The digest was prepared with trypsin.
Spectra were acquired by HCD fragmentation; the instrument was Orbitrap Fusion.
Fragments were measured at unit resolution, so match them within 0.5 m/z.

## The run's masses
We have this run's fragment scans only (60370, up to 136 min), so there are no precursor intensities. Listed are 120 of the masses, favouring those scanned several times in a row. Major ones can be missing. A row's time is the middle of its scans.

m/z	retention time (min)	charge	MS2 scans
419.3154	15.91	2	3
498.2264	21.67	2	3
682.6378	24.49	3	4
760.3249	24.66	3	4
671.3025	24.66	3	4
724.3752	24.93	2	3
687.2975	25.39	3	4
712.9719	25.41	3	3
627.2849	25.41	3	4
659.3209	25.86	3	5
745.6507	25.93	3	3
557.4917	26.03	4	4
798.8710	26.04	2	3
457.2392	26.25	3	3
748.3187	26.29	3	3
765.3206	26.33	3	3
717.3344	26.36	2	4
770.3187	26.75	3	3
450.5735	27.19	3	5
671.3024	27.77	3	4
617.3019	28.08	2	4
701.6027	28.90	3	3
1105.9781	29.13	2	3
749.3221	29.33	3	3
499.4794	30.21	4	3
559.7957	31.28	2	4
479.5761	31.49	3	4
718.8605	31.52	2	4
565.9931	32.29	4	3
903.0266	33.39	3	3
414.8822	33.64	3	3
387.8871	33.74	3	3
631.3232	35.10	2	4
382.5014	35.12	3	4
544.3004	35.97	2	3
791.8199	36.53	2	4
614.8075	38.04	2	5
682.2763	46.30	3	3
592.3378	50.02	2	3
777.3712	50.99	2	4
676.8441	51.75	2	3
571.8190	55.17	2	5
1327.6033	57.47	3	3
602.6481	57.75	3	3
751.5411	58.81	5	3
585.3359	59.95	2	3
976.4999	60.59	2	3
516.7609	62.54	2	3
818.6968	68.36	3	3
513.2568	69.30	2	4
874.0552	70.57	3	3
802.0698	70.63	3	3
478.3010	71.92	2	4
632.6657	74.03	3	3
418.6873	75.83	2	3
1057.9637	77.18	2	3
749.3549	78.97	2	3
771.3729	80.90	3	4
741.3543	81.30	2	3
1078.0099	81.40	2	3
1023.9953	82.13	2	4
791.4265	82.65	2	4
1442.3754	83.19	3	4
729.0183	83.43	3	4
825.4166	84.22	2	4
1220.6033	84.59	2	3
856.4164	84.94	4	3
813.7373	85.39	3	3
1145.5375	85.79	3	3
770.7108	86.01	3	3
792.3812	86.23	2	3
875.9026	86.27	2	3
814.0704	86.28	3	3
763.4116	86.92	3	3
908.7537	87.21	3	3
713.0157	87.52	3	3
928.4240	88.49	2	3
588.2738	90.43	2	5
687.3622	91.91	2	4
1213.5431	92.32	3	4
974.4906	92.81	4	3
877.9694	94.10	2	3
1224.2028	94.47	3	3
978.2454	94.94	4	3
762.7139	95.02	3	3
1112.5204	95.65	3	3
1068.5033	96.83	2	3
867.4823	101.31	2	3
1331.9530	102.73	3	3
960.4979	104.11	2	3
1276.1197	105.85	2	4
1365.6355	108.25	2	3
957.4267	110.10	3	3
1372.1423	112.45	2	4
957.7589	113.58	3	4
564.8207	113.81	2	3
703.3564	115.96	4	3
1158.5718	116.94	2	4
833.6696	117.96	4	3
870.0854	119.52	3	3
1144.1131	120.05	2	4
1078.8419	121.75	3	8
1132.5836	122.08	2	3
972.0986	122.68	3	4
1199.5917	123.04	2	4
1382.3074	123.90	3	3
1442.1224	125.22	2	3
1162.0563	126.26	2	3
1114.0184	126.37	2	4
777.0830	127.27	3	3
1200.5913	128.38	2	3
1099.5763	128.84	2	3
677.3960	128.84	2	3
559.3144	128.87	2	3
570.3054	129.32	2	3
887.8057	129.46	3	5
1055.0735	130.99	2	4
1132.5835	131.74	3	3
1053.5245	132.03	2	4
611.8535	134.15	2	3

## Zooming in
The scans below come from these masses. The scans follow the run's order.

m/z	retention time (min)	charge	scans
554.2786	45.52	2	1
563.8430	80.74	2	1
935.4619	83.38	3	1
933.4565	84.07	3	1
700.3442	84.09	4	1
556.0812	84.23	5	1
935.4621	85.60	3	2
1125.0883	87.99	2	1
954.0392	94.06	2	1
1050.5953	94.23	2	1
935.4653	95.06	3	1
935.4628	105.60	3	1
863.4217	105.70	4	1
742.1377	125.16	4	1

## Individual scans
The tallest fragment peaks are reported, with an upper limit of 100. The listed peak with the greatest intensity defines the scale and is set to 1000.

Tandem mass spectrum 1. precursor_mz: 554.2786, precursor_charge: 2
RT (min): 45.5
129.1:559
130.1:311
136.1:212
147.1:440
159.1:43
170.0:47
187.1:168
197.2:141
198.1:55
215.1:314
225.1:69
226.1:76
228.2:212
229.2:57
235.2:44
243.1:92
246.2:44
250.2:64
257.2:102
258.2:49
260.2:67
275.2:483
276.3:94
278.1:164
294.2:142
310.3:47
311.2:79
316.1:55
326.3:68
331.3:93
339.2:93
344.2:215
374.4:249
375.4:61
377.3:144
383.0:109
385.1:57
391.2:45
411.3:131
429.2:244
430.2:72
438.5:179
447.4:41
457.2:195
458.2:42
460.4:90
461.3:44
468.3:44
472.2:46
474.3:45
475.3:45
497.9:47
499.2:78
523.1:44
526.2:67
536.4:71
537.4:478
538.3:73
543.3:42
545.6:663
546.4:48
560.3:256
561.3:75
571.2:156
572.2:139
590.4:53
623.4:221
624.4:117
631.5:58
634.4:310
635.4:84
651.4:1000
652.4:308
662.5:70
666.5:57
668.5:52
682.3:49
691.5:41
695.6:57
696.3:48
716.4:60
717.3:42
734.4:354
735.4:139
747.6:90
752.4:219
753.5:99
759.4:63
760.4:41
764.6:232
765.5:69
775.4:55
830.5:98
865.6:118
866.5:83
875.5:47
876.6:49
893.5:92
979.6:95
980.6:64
Identified fragments:
651.4 → y_5
545.6 → p-H2O(2+)
129.1 → y_1-H2O
275.2 → y_2
537.4 → y_4
147.1 → y_1
734.4 → b_6
215.1 → b_2
652.4 → y_5 iso1
374.4 → y_3
429.2 → a_4
764.6 → y_6
344.2 → b_3
136.1 → immonium Y
457.2 → b_4
187.1 → a_2
571.2 → b_5
197.2 → b_2-H2O
735.4 → b_6 iso1
383.0 → y_6(2+)
257.2 → y_2-H2O
893.5 → y_7
538.3 → y_4 iso1
765.5 → y_6 iso1
375.4 → y_3 iso1
716.4 → b_6-H2O
316.1 → a_3
876.6 → y_7-NH3
875.5 → y_7-H2O
458.2 → b_4 iso1
543.3 → a_5
Assignment: [-17.0265]-QCEINYVKK (90%)

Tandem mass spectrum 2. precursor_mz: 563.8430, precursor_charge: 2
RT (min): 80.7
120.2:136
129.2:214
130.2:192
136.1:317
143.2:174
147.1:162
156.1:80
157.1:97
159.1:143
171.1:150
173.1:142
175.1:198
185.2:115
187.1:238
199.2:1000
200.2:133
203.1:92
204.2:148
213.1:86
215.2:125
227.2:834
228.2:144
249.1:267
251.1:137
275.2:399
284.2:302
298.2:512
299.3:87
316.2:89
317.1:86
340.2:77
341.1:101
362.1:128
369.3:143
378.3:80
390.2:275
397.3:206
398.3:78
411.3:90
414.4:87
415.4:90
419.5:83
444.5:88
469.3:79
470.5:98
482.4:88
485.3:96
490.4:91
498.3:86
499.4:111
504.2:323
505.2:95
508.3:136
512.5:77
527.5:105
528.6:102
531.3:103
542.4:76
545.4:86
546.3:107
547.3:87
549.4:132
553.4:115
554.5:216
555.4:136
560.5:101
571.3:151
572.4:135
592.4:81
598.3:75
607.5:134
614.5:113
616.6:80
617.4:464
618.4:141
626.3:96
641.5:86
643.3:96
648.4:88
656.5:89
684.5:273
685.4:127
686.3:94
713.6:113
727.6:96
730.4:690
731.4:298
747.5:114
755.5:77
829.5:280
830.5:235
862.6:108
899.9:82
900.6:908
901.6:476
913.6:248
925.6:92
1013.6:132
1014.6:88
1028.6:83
Identified fragments:
199.2 → a_2
900.6 → y_9
227.2 → b_2
730.4 → y_7
298.2 → b_3
901.6 → y_9 iso1
617.4 → y_6
275.2 → y_3
504.2 → y_5
731.4 → y_7 iso1
829.5 → y_8
390.2 → y_4
187.1 → y_2-NH3
129.2 → y_1-H2O
397.3 → b_4
147.1 → y_1
204.2 → y_2
369.3 → a_4
618.4 → y_6 iso1
1013.6 → y_10
505.2 → y_5 iso1
415.4 → y_8(2+)
1014.6 → y_10 iso1
398.3 → b_4 iso1
Assignment: LLAVLLNN[+0.9840]AGK (95%)

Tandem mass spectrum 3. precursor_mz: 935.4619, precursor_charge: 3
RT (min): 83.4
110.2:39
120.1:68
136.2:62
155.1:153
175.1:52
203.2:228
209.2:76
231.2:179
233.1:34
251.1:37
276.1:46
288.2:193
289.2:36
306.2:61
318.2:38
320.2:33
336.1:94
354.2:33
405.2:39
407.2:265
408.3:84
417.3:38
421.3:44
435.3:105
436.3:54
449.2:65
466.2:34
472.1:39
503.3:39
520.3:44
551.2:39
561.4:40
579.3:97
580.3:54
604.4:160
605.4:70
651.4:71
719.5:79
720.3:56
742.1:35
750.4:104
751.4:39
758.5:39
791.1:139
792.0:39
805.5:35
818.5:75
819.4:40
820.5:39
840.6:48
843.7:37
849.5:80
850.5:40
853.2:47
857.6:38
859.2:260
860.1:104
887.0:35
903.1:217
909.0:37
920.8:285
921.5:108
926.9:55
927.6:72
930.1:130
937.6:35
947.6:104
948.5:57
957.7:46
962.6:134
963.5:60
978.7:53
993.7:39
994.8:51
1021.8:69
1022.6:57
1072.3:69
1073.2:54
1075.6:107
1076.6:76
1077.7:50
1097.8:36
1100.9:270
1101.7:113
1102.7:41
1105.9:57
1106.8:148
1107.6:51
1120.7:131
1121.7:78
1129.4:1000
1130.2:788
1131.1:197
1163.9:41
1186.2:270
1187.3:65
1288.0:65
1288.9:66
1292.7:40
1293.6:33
Identified fragments:
1129.4 → y_21(2+)
920.8 → y_16(2+) or b_18-H2O(2+)
1100.9 → y_20(2+) or b_21(2+)
859.2 → y_24(3+)
203.2 → a_2
288.2 → b_3
231.2 → b_2
604.4 → y_5
791.1 → y_22(3+)
1075.6 → y_9
435.3 → b_4
750.4 → b_15(2+)
947.6 → y_8
719.5 → y_6
1076.6 → y_9 iso1
818.5 → y_7
120.1 → immonium F
948.5 → y_8 iso1
175.1 → y_1
819.4 → y_7 iso1
758.5 → y_13(2+)
417.3 → b_4-H2O
Assignment: VMGFIGGTSDRPAPIS[+27.9949]DKEVDAIMNR (85%) or something else (15%)

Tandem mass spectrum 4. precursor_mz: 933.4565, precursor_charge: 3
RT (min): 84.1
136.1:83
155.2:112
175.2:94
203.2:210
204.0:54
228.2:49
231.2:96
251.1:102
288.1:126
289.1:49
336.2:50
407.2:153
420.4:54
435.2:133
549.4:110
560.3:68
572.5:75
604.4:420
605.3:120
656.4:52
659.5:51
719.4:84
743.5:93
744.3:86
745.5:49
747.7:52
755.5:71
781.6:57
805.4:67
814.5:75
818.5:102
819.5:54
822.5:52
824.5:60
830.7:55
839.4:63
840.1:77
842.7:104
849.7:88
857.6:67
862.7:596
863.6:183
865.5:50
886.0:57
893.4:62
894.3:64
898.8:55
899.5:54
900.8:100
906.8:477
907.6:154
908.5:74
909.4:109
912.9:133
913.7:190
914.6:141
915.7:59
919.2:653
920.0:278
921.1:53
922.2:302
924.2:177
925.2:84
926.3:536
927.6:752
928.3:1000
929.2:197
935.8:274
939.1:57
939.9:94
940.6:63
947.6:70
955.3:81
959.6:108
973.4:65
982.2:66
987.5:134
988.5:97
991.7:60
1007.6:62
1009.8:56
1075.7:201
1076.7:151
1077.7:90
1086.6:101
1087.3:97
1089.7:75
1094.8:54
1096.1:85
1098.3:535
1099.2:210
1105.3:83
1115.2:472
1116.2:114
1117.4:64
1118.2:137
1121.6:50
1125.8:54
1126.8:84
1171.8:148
Identified fragments: none
Assignment: no confident match

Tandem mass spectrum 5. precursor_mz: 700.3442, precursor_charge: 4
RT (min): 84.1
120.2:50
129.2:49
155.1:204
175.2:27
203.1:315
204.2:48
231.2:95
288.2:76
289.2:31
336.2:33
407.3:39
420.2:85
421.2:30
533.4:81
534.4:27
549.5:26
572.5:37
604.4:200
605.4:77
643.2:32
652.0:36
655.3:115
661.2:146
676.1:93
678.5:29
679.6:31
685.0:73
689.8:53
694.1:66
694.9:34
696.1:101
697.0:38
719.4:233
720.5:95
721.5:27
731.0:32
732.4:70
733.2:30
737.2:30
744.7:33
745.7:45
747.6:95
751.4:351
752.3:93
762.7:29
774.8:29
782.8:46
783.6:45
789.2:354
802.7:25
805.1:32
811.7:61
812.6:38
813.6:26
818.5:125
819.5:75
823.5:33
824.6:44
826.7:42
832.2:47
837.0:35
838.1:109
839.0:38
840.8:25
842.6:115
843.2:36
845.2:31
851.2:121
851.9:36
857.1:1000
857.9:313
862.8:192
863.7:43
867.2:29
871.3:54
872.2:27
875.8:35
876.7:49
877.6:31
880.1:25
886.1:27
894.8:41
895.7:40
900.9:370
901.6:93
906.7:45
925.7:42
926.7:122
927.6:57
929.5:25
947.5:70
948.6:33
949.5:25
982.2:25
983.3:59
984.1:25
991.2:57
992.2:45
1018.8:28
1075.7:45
Identified fragments: none
Assignment: no confident match

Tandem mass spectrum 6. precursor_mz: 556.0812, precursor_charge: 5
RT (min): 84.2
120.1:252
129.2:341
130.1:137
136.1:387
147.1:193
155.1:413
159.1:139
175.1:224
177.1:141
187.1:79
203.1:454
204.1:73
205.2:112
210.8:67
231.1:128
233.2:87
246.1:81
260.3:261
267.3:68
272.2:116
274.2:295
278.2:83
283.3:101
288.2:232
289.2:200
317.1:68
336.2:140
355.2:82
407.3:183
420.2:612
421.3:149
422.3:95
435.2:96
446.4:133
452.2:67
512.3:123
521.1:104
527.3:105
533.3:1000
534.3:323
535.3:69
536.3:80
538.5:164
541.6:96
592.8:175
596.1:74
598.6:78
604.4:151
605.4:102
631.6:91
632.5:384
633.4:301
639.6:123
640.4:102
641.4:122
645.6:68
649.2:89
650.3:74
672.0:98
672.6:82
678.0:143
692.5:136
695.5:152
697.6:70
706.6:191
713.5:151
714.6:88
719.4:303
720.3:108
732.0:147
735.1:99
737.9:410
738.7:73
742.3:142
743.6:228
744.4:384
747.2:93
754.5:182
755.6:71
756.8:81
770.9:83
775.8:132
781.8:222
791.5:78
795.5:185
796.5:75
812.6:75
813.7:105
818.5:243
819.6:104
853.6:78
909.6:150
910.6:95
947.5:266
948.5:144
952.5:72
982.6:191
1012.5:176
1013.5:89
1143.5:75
Against scan 3, the neutral mass is about 27.99 Da lighter. Recurring here: scan 3's b_2, b_3, b_4, y_1, y_5, y_6, y_7 and y_8. Shifted by that mass, divided by the ion's charge: that scan's y_13(2+) to 744.4.
Identified fragments:
533.3 → y_4
420.2 → y_3
203.1 → a_2
744.4 → y_13(2+)
534.3 → y_4 iso1
719.4 → y_6
947.5 → y_8
120.1 → immonium F
818.5 → y_7
288.2 → b_3
175.1 → y_1
289.2 → y_2
538.5 → y_9(2+)
604.4 → y_5
421.3 → y_3 iso1
948.5 → y_8 iso1
231.1 → b_2
639.6 → y_11(2+)
272.2 → y_2-NH3
720.3 → y_6 iso1
819.6 → y_7 iso1
435.2 → b_4
596.1 → y_10(2+)
645.6 → b_13(2+)
267.3 → y_4(2+)
210.8 → y_3(2+)
Assignment: VMGFIGGTSDRPAPISDKEVDAIMNR (99%)

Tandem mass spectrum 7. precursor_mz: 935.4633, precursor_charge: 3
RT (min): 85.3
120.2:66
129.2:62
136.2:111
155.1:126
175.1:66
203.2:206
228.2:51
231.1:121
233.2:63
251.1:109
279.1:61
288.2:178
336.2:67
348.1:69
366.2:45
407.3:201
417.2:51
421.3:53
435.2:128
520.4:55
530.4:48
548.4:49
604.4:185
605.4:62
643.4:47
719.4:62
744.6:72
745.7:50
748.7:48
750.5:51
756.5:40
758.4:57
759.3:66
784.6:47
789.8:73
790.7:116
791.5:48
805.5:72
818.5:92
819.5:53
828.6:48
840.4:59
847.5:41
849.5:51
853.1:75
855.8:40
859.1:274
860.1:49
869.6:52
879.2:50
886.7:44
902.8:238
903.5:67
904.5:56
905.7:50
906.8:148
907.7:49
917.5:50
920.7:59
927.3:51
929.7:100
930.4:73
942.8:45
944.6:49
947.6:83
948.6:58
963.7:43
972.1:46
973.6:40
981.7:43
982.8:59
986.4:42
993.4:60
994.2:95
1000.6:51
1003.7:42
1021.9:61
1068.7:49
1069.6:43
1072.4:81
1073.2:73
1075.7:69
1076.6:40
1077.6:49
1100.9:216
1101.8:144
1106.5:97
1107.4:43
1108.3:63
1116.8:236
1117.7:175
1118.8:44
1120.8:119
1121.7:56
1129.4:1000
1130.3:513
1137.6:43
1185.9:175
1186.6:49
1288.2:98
Identified fragments:
1129.4 → y_21(2+)
859.1 → y_24(3+)
902.8 → y_25(3+)
1100.9 → y_20(2+) or b_21(2+)
203.2 → a_2
407.3 → a_4
604.4 → y_5
288.2 → b_3
1185.9 → y_22(2+)
906.8 → y_16(2+)
435.2 → b_4
231.1 → b_2
994.2 → b_19(2+)
818.5 → y_7
947.6 → y_8
1072.4 → y_19(2+)
744.6 → y_13(2+)
1075.7 → y_9
120.2 → immonium F
175.1 → y_1
719.4 → y_6
993.4 → b_10
948.6 → y_8 iso1
819.5 → y_7 iso1
417.2 → b_4-H2O
548.4 → b_5
828.6 → y_15(2+)
530.4 → b_5-H2O
1076.6 → y_9 iso1
Assignment: VMGFIGGTS[+27.9949]DRPAPISDKEVDAIMNR (40%) or VMGFIGGTSDRPAPIS[+27.9949]DKEVDAIMNR (30%) or VMGFIGGT[+27.9949]SDRPAPISDKEVDAIMNR (15%) or something else (15%)
The site of the modification is ambiguous.

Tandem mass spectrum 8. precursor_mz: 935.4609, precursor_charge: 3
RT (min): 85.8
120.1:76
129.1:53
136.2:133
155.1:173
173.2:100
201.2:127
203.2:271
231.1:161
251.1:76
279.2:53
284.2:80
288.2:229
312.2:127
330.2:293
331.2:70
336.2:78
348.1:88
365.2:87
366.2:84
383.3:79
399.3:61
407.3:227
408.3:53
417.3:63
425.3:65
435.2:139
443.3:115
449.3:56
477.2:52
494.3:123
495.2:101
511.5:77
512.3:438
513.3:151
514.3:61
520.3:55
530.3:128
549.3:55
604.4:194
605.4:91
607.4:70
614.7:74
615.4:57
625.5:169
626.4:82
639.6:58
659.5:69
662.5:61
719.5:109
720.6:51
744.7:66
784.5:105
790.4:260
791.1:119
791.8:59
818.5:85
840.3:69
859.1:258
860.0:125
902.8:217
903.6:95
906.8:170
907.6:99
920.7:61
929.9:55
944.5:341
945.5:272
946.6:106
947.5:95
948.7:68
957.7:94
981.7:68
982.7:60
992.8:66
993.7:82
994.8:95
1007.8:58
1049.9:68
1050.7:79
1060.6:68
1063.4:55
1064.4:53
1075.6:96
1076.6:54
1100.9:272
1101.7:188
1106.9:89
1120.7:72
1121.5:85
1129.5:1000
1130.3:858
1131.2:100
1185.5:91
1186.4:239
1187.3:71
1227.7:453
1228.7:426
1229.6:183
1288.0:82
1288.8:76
Identified fragments:
1129.5 → y_21(2+)
1100.9 → y_20(2+) or b_21(2+)
203.2 → a_2
859.1 → y_24(3+)
288.2 → b_3
407.3 → a_4
902.8 → y_25(3+)
604.4 → y_5
906.8 → y_16(2+)
231.1 → b_2
435.2 → b_4
530.3 → b_5-H2O
719.5 → y_6
1075.6 → y_9
1185.5 → y_22(2+)
818.5 → y_7
1288.0 → y_24(2+)
993.7 → b_10
120.1 → immonium F
659.5 → b_13(2+)
744.7 → y_13(2+)
662.5 → b_7
1007.8 → y_18(2+)
1076.6 → y_9 iso1
720.6 → y_6 iso1
Assignment: VMGFIGGT[+27.9949]SDRPAPISDKEVDAIMNR (40%) or VMGFIGGTS[+27.9949]DRPAPISDKEVDAIMNR (30%) or VMGFIGGTSDRPAPIS[+27.9949]DKEVDAIMNR (10%) or something else (20%)
The site of the modification is ambiguous.

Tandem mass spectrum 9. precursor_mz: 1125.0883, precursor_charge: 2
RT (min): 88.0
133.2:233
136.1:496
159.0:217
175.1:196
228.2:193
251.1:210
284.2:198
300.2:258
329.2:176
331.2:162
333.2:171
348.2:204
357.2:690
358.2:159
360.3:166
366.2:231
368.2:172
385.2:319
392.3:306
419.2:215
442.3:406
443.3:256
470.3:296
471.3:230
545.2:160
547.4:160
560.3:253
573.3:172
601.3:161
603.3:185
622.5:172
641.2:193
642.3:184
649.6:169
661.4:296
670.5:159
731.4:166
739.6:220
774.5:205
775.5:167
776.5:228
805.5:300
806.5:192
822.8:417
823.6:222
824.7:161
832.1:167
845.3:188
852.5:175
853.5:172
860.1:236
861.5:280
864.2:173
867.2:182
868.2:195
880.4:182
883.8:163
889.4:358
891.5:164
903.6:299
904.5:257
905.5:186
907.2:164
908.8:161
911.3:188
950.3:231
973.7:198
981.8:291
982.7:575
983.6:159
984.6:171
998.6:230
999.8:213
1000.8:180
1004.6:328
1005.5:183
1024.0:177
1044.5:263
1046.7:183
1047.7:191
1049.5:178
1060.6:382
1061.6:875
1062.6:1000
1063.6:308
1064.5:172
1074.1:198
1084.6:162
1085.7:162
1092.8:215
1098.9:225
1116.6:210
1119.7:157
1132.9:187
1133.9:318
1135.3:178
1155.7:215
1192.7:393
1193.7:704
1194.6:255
Identified fragments: none
Assignment: no reliable match

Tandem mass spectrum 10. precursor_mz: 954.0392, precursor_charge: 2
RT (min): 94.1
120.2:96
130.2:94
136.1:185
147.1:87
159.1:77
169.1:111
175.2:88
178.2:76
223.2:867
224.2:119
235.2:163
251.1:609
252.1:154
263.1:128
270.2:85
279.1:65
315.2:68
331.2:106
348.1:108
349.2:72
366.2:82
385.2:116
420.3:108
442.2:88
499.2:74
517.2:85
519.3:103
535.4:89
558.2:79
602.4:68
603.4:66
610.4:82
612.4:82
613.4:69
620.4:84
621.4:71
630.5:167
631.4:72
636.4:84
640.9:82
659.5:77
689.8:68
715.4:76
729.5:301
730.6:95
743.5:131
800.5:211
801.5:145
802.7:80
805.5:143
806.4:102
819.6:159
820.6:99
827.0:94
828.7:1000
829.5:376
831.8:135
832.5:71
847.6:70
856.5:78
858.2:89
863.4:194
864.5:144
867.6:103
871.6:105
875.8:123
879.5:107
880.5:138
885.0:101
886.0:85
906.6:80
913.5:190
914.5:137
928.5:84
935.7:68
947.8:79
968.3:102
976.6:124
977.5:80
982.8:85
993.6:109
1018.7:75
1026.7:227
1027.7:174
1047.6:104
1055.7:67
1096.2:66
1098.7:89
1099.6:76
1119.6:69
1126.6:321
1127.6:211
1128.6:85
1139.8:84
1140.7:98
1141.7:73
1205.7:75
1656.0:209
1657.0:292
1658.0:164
Identified fragments:
828.7 → y_16(2+)
223.2 → a_2
251.1 → b_2
729.5 → y_7
1026.7 → y_10
800.5 → y_8
1656.0 → y_16
863.4 → b_8-NH3
913.5 → y_9
1027.7 → y_10 iso1
880.5 → b_8
914.5 → y_9 iso1
976.6 → b_9-NH3
993.6 → b_9
348.1 → b_3
885.0 → y_17(2+)
120.2 → immonium F
730.6 → y_7 iso1
175.2 → y_1
1139.8 → y_11
977.5 → b_9-NH3 iso1
Assignment: HIPGFSQILLAGNLAQAR isolated at M+1 (99%)

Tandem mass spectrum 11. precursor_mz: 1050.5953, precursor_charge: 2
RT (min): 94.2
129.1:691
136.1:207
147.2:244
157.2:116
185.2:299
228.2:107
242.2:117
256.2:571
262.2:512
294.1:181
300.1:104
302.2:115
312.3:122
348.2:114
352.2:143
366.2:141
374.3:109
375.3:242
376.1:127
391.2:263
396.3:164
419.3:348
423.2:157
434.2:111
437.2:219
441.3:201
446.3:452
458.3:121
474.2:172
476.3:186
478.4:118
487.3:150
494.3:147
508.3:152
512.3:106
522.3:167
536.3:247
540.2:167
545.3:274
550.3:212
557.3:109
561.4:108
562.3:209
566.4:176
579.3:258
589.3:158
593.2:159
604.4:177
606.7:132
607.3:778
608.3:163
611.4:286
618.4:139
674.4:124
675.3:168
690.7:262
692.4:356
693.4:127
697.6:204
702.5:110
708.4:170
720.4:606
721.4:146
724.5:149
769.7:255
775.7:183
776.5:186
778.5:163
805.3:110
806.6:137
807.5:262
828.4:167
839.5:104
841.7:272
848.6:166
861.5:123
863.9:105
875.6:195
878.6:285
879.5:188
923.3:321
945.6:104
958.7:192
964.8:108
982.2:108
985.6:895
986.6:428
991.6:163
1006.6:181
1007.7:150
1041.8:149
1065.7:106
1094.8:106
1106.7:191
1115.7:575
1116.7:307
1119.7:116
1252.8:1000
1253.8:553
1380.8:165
Identified fragments:
1252.8 → y_12
985.6 → y_9
607.3 → b_6
129.1 → y_1-H2O
720.4 → b_7
1115.7 → b_11
256.2 → b_3
1253.8 → y_12 iso1
262.2 → y_2
446.3 → y_4
986.6 → y_9 iso1
692.4 → a_7
419.3 → b_4
923.3 → y_17(2+)
1116.7 → b_11 iso1
185.2 → b_2
545.3 → y_5
841.7 → y_16(2+)
391.2 → a_4
579.3 → a_6
147.2 → y_1
375.3 → y_3
550.3 → b_5
136.1 → immonium Y
958.7 → y_18(2+)
522.3 → a_5
848.6 → b_8
1380.8 → y_13
608.3 → b_6 iso1
589.3 → b_6-H2O
1041.8 → p-H2O(2+)
721.4 → b_7 iso1
674.4 → y_6
157.2 → a_2
702.5 → b_7-H2O
228.2 → a_3
945.6 → b_9
Assignment: ALAYMGLKPGIPLTEVAIDK (99%)

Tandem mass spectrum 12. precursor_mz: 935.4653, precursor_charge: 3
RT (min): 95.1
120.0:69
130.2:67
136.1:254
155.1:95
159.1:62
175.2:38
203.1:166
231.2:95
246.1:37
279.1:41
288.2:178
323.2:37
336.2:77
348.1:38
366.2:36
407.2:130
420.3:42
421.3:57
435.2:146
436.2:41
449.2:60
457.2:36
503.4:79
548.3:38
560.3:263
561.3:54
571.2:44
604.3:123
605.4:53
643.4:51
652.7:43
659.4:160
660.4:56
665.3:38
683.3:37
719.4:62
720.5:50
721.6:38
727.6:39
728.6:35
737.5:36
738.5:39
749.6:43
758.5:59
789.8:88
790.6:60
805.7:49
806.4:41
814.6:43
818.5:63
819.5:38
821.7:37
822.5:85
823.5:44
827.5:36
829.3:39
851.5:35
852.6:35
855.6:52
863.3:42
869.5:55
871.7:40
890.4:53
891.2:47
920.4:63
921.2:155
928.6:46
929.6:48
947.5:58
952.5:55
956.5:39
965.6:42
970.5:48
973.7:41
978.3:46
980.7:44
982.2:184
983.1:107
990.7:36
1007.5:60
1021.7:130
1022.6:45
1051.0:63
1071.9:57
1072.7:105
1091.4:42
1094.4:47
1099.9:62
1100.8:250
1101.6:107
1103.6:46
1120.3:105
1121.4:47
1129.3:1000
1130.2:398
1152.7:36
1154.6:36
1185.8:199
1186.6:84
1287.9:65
The same precursor as scan 3, but 12 min later. A modification may sit on another residue here, which would move the fragments between the two sites. Shared peaks include scan 3's b_2, b_3, b_4, y_1, y_5, y_6, y_7 and y_21(2+).
Identified fragments:
1129.3 → y_21(2+)
1100.8 → y_20(2+)
1185.8 → y_22(2+)
288.2 → b_3
203.1 → a_2
435.2 → b_4
407.2 → a_4
1021.7 → y_18(2+)
604.3 → y_5
1120.3 → y_21-H2O(2+)
231.2 → b_2
822.5 → a_9
120.0 → immonium F
818.5 → y_7
719.4 → y_6
420.3 → y_3
965.6 → b_10
436.2 → b_4 iso1
175.2 → y_1
548.3 → b_5
819.5 → y_7 iso1
851.5 → b_17(2+)
Assignment: VMGFIGGTSDRPAPISDK[+27.9949]EVDAIMNR (75%) or VMGFIGGTSDRPAPIS[+27.9949]DKEVDAIMNR (15%)
The site of the modification is ambiguous.

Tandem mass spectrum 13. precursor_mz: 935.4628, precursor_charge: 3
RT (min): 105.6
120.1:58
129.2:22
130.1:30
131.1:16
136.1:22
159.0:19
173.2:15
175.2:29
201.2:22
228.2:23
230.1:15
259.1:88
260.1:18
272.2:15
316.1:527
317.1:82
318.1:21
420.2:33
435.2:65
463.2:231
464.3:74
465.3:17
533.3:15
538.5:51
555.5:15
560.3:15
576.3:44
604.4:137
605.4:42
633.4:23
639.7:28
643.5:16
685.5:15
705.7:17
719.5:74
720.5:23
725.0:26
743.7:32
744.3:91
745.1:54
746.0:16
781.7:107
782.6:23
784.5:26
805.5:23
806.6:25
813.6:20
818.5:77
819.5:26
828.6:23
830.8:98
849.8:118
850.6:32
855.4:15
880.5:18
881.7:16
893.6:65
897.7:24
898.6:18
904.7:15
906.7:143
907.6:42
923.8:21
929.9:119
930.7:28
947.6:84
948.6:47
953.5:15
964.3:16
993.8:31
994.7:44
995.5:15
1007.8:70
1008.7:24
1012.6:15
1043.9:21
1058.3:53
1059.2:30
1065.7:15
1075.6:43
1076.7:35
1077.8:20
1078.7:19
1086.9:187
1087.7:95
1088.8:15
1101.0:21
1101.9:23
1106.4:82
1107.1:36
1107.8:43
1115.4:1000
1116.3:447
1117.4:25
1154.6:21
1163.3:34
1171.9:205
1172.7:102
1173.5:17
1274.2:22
Same precursor as scan 3, but 22 min later. A modification may sit on another residue here, which would move the fragments between the two sites. Recurring here: that scan's y_1, y_5, y_6, y_7, y_8 and y_9.
Identified fragments:
1115.4 → y_21(2+)
316.1 → b_3
463.2 → b_4
1171.9 → y_22(2+)
1086.9 → y_20(2+)
906.7 → y_16(2+)
604.4 → y_5
849.8 → y_24(3+)
781.7 → y_22(3+)
830.8 → y_23(3+)
259.1 → b_2
947.6 → y_8
1106.4 → y_21-H2O(2+)
818.5 → y_7
464.3 → b_4 iso1
719.5 → y_6
120.1 → immonium F
1058.3 → y_19(2+)
948.6 → y_8 iso1
576.3 → b_5
1075.6 → y_9
1076.7 → y_9 iso1
420.2 → y_3
175.2 → y_1
828.6 → y_15(2+)
633.4 → b_6
720.5 → y_6 iso1
1101.0 → b_21(2+)
Assignment: [+27.9949]-VMGFIGGTSDRPAPISDKEVDAIMNR (90%)

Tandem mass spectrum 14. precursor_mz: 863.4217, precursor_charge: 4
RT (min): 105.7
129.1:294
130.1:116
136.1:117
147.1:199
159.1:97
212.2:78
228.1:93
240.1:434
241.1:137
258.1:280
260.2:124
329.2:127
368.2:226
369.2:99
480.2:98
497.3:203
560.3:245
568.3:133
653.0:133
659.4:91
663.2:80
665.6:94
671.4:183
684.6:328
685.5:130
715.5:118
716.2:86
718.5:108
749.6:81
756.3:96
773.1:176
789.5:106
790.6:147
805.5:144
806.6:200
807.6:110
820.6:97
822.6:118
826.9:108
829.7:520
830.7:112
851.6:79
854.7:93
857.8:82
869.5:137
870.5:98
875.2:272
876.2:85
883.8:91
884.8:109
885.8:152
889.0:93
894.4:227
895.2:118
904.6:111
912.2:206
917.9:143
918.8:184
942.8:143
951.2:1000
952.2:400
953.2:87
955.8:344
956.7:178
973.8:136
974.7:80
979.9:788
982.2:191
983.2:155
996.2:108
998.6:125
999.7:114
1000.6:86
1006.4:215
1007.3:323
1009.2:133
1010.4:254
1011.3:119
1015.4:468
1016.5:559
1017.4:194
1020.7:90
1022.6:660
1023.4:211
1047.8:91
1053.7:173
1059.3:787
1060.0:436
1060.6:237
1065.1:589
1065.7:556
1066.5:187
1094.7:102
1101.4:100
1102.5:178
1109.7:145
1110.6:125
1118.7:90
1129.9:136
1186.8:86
Identified fragments:
951.2 → y_16(2+)
979.9 → y_25(3+)
1022.6 → y_26(3+)
1065.1 → y_18(2+)
829.7 → y_14(2+) or y_21(3+)
1015.4 → y_17(2+)
240.1 → b_2-H2O
955.8 → y_24(3+)
129.1 → y_1-H2O
258.1 → b_2
1060.6 → b_9-H2O
368.2 → b_3-H2O
497.3 → b_4-H2O
147.1 → y_1
1129.9 → y_19(2+)
568.3 → b_5-H2O
260.2 → y_2
718.5 → y_6
789.5 → y_7
Assignment: EQQEAIEHIDEVQN[+0.9840]EIDRLNEQASEEILK (35%) or EQQEAIEHIDEVQNEIDRLNEQASEEILK isolated at M+1 (15%) or EQQEAIEHIDEVQNEIDRLNEQ[+0.9840]ASEEILK (15%) or EQQEAIEHIDEVQNEIDRLN[+0.9840]EQASEEILK (15%) or something else (20%)

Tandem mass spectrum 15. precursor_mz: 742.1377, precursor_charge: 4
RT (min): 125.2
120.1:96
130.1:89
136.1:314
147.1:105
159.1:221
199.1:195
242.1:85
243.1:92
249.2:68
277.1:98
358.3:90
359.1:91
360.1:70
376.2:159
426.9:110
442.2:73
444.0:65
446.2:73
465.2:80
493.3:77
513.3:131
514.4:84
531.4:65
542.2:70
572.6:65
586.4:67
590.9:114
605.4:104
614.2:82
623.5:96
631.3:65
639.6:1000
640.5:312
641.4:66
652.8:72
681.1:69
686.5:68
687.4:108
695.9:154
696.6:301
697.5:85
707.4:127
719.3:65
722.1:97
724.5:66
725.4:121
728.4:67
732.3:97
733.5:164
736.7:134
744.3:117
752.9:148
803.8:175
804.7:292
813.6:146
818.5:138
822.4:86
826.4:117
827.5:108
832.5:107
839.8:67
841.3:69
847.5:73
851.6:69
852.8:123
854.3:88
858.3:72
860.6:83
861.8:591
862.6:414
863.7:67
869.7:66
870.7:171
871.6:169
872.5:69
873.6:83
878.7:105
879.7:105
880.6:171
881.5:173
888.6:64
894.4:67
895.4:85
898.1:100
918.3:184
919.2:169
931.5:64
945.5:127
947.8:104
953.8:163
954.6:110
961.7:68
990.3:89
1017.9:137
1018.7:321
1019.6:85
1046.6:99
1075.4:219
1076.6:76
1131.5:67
Identified fragments:
639.6 → y_11(2+)
861.8 → y_15(2+)
918.3 → y_16(2+)
803.8 → y_14(2+)
953.8 → y_17(2+)
818.5 → b_9
1017.9 → y_18(2+)
513.3 → y_4
826.4 → y_7
590.9 → y_10(2+)
359.1 → b_4
446.2 → b_5
1131.5 → b_12
931.5 → b_10
Assignment: DGN[+0.9840]ASGTTLLEALDCILPPTRPTDKPLR (75%) or something else (25%)

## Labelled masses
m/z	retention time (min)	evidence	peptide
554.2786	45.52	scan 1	[-17.0265]-QCEINYVKK
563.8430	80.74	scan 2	LLAVLLNN[+0.9840]AGK
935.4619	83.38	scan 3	VMGFIGGTSDRPAPIS[+27.9949]DKEVDAIMNR
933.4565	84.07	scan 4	unknown
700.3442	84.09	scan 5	unknown
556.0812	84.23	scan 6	VMGFIGGTSDRPAPISDKEVDAIMNR
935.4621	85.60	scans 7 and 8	VMGFIGGT[+27.9949]SDRPAPISDKEVDAIMNR (site uncertain)
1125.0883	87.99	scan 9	unknown
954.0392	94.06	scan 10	HIPGFSQILLAGNLAQAR isolated at M+1
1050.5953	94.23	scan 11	ALAYMGLKPGIPLTEVAIDK
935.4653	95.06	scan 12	VMGFIGGTSDRPAPISDK[+27.9949]EVDAIMNR (site uncertain)
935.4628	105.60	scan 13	[+27.9949]-VMGFIGGTSDRPAPISDKEVDAIMNR
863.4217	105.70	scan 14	EQQEAIEHIDEVQN[+0.9840]EIDRLNEQASEEILK (modification uncertain)
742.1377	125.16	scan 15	DGN[+0.9840]ASGTTLLEALDCILPPTRPTDKPLR (uncertain)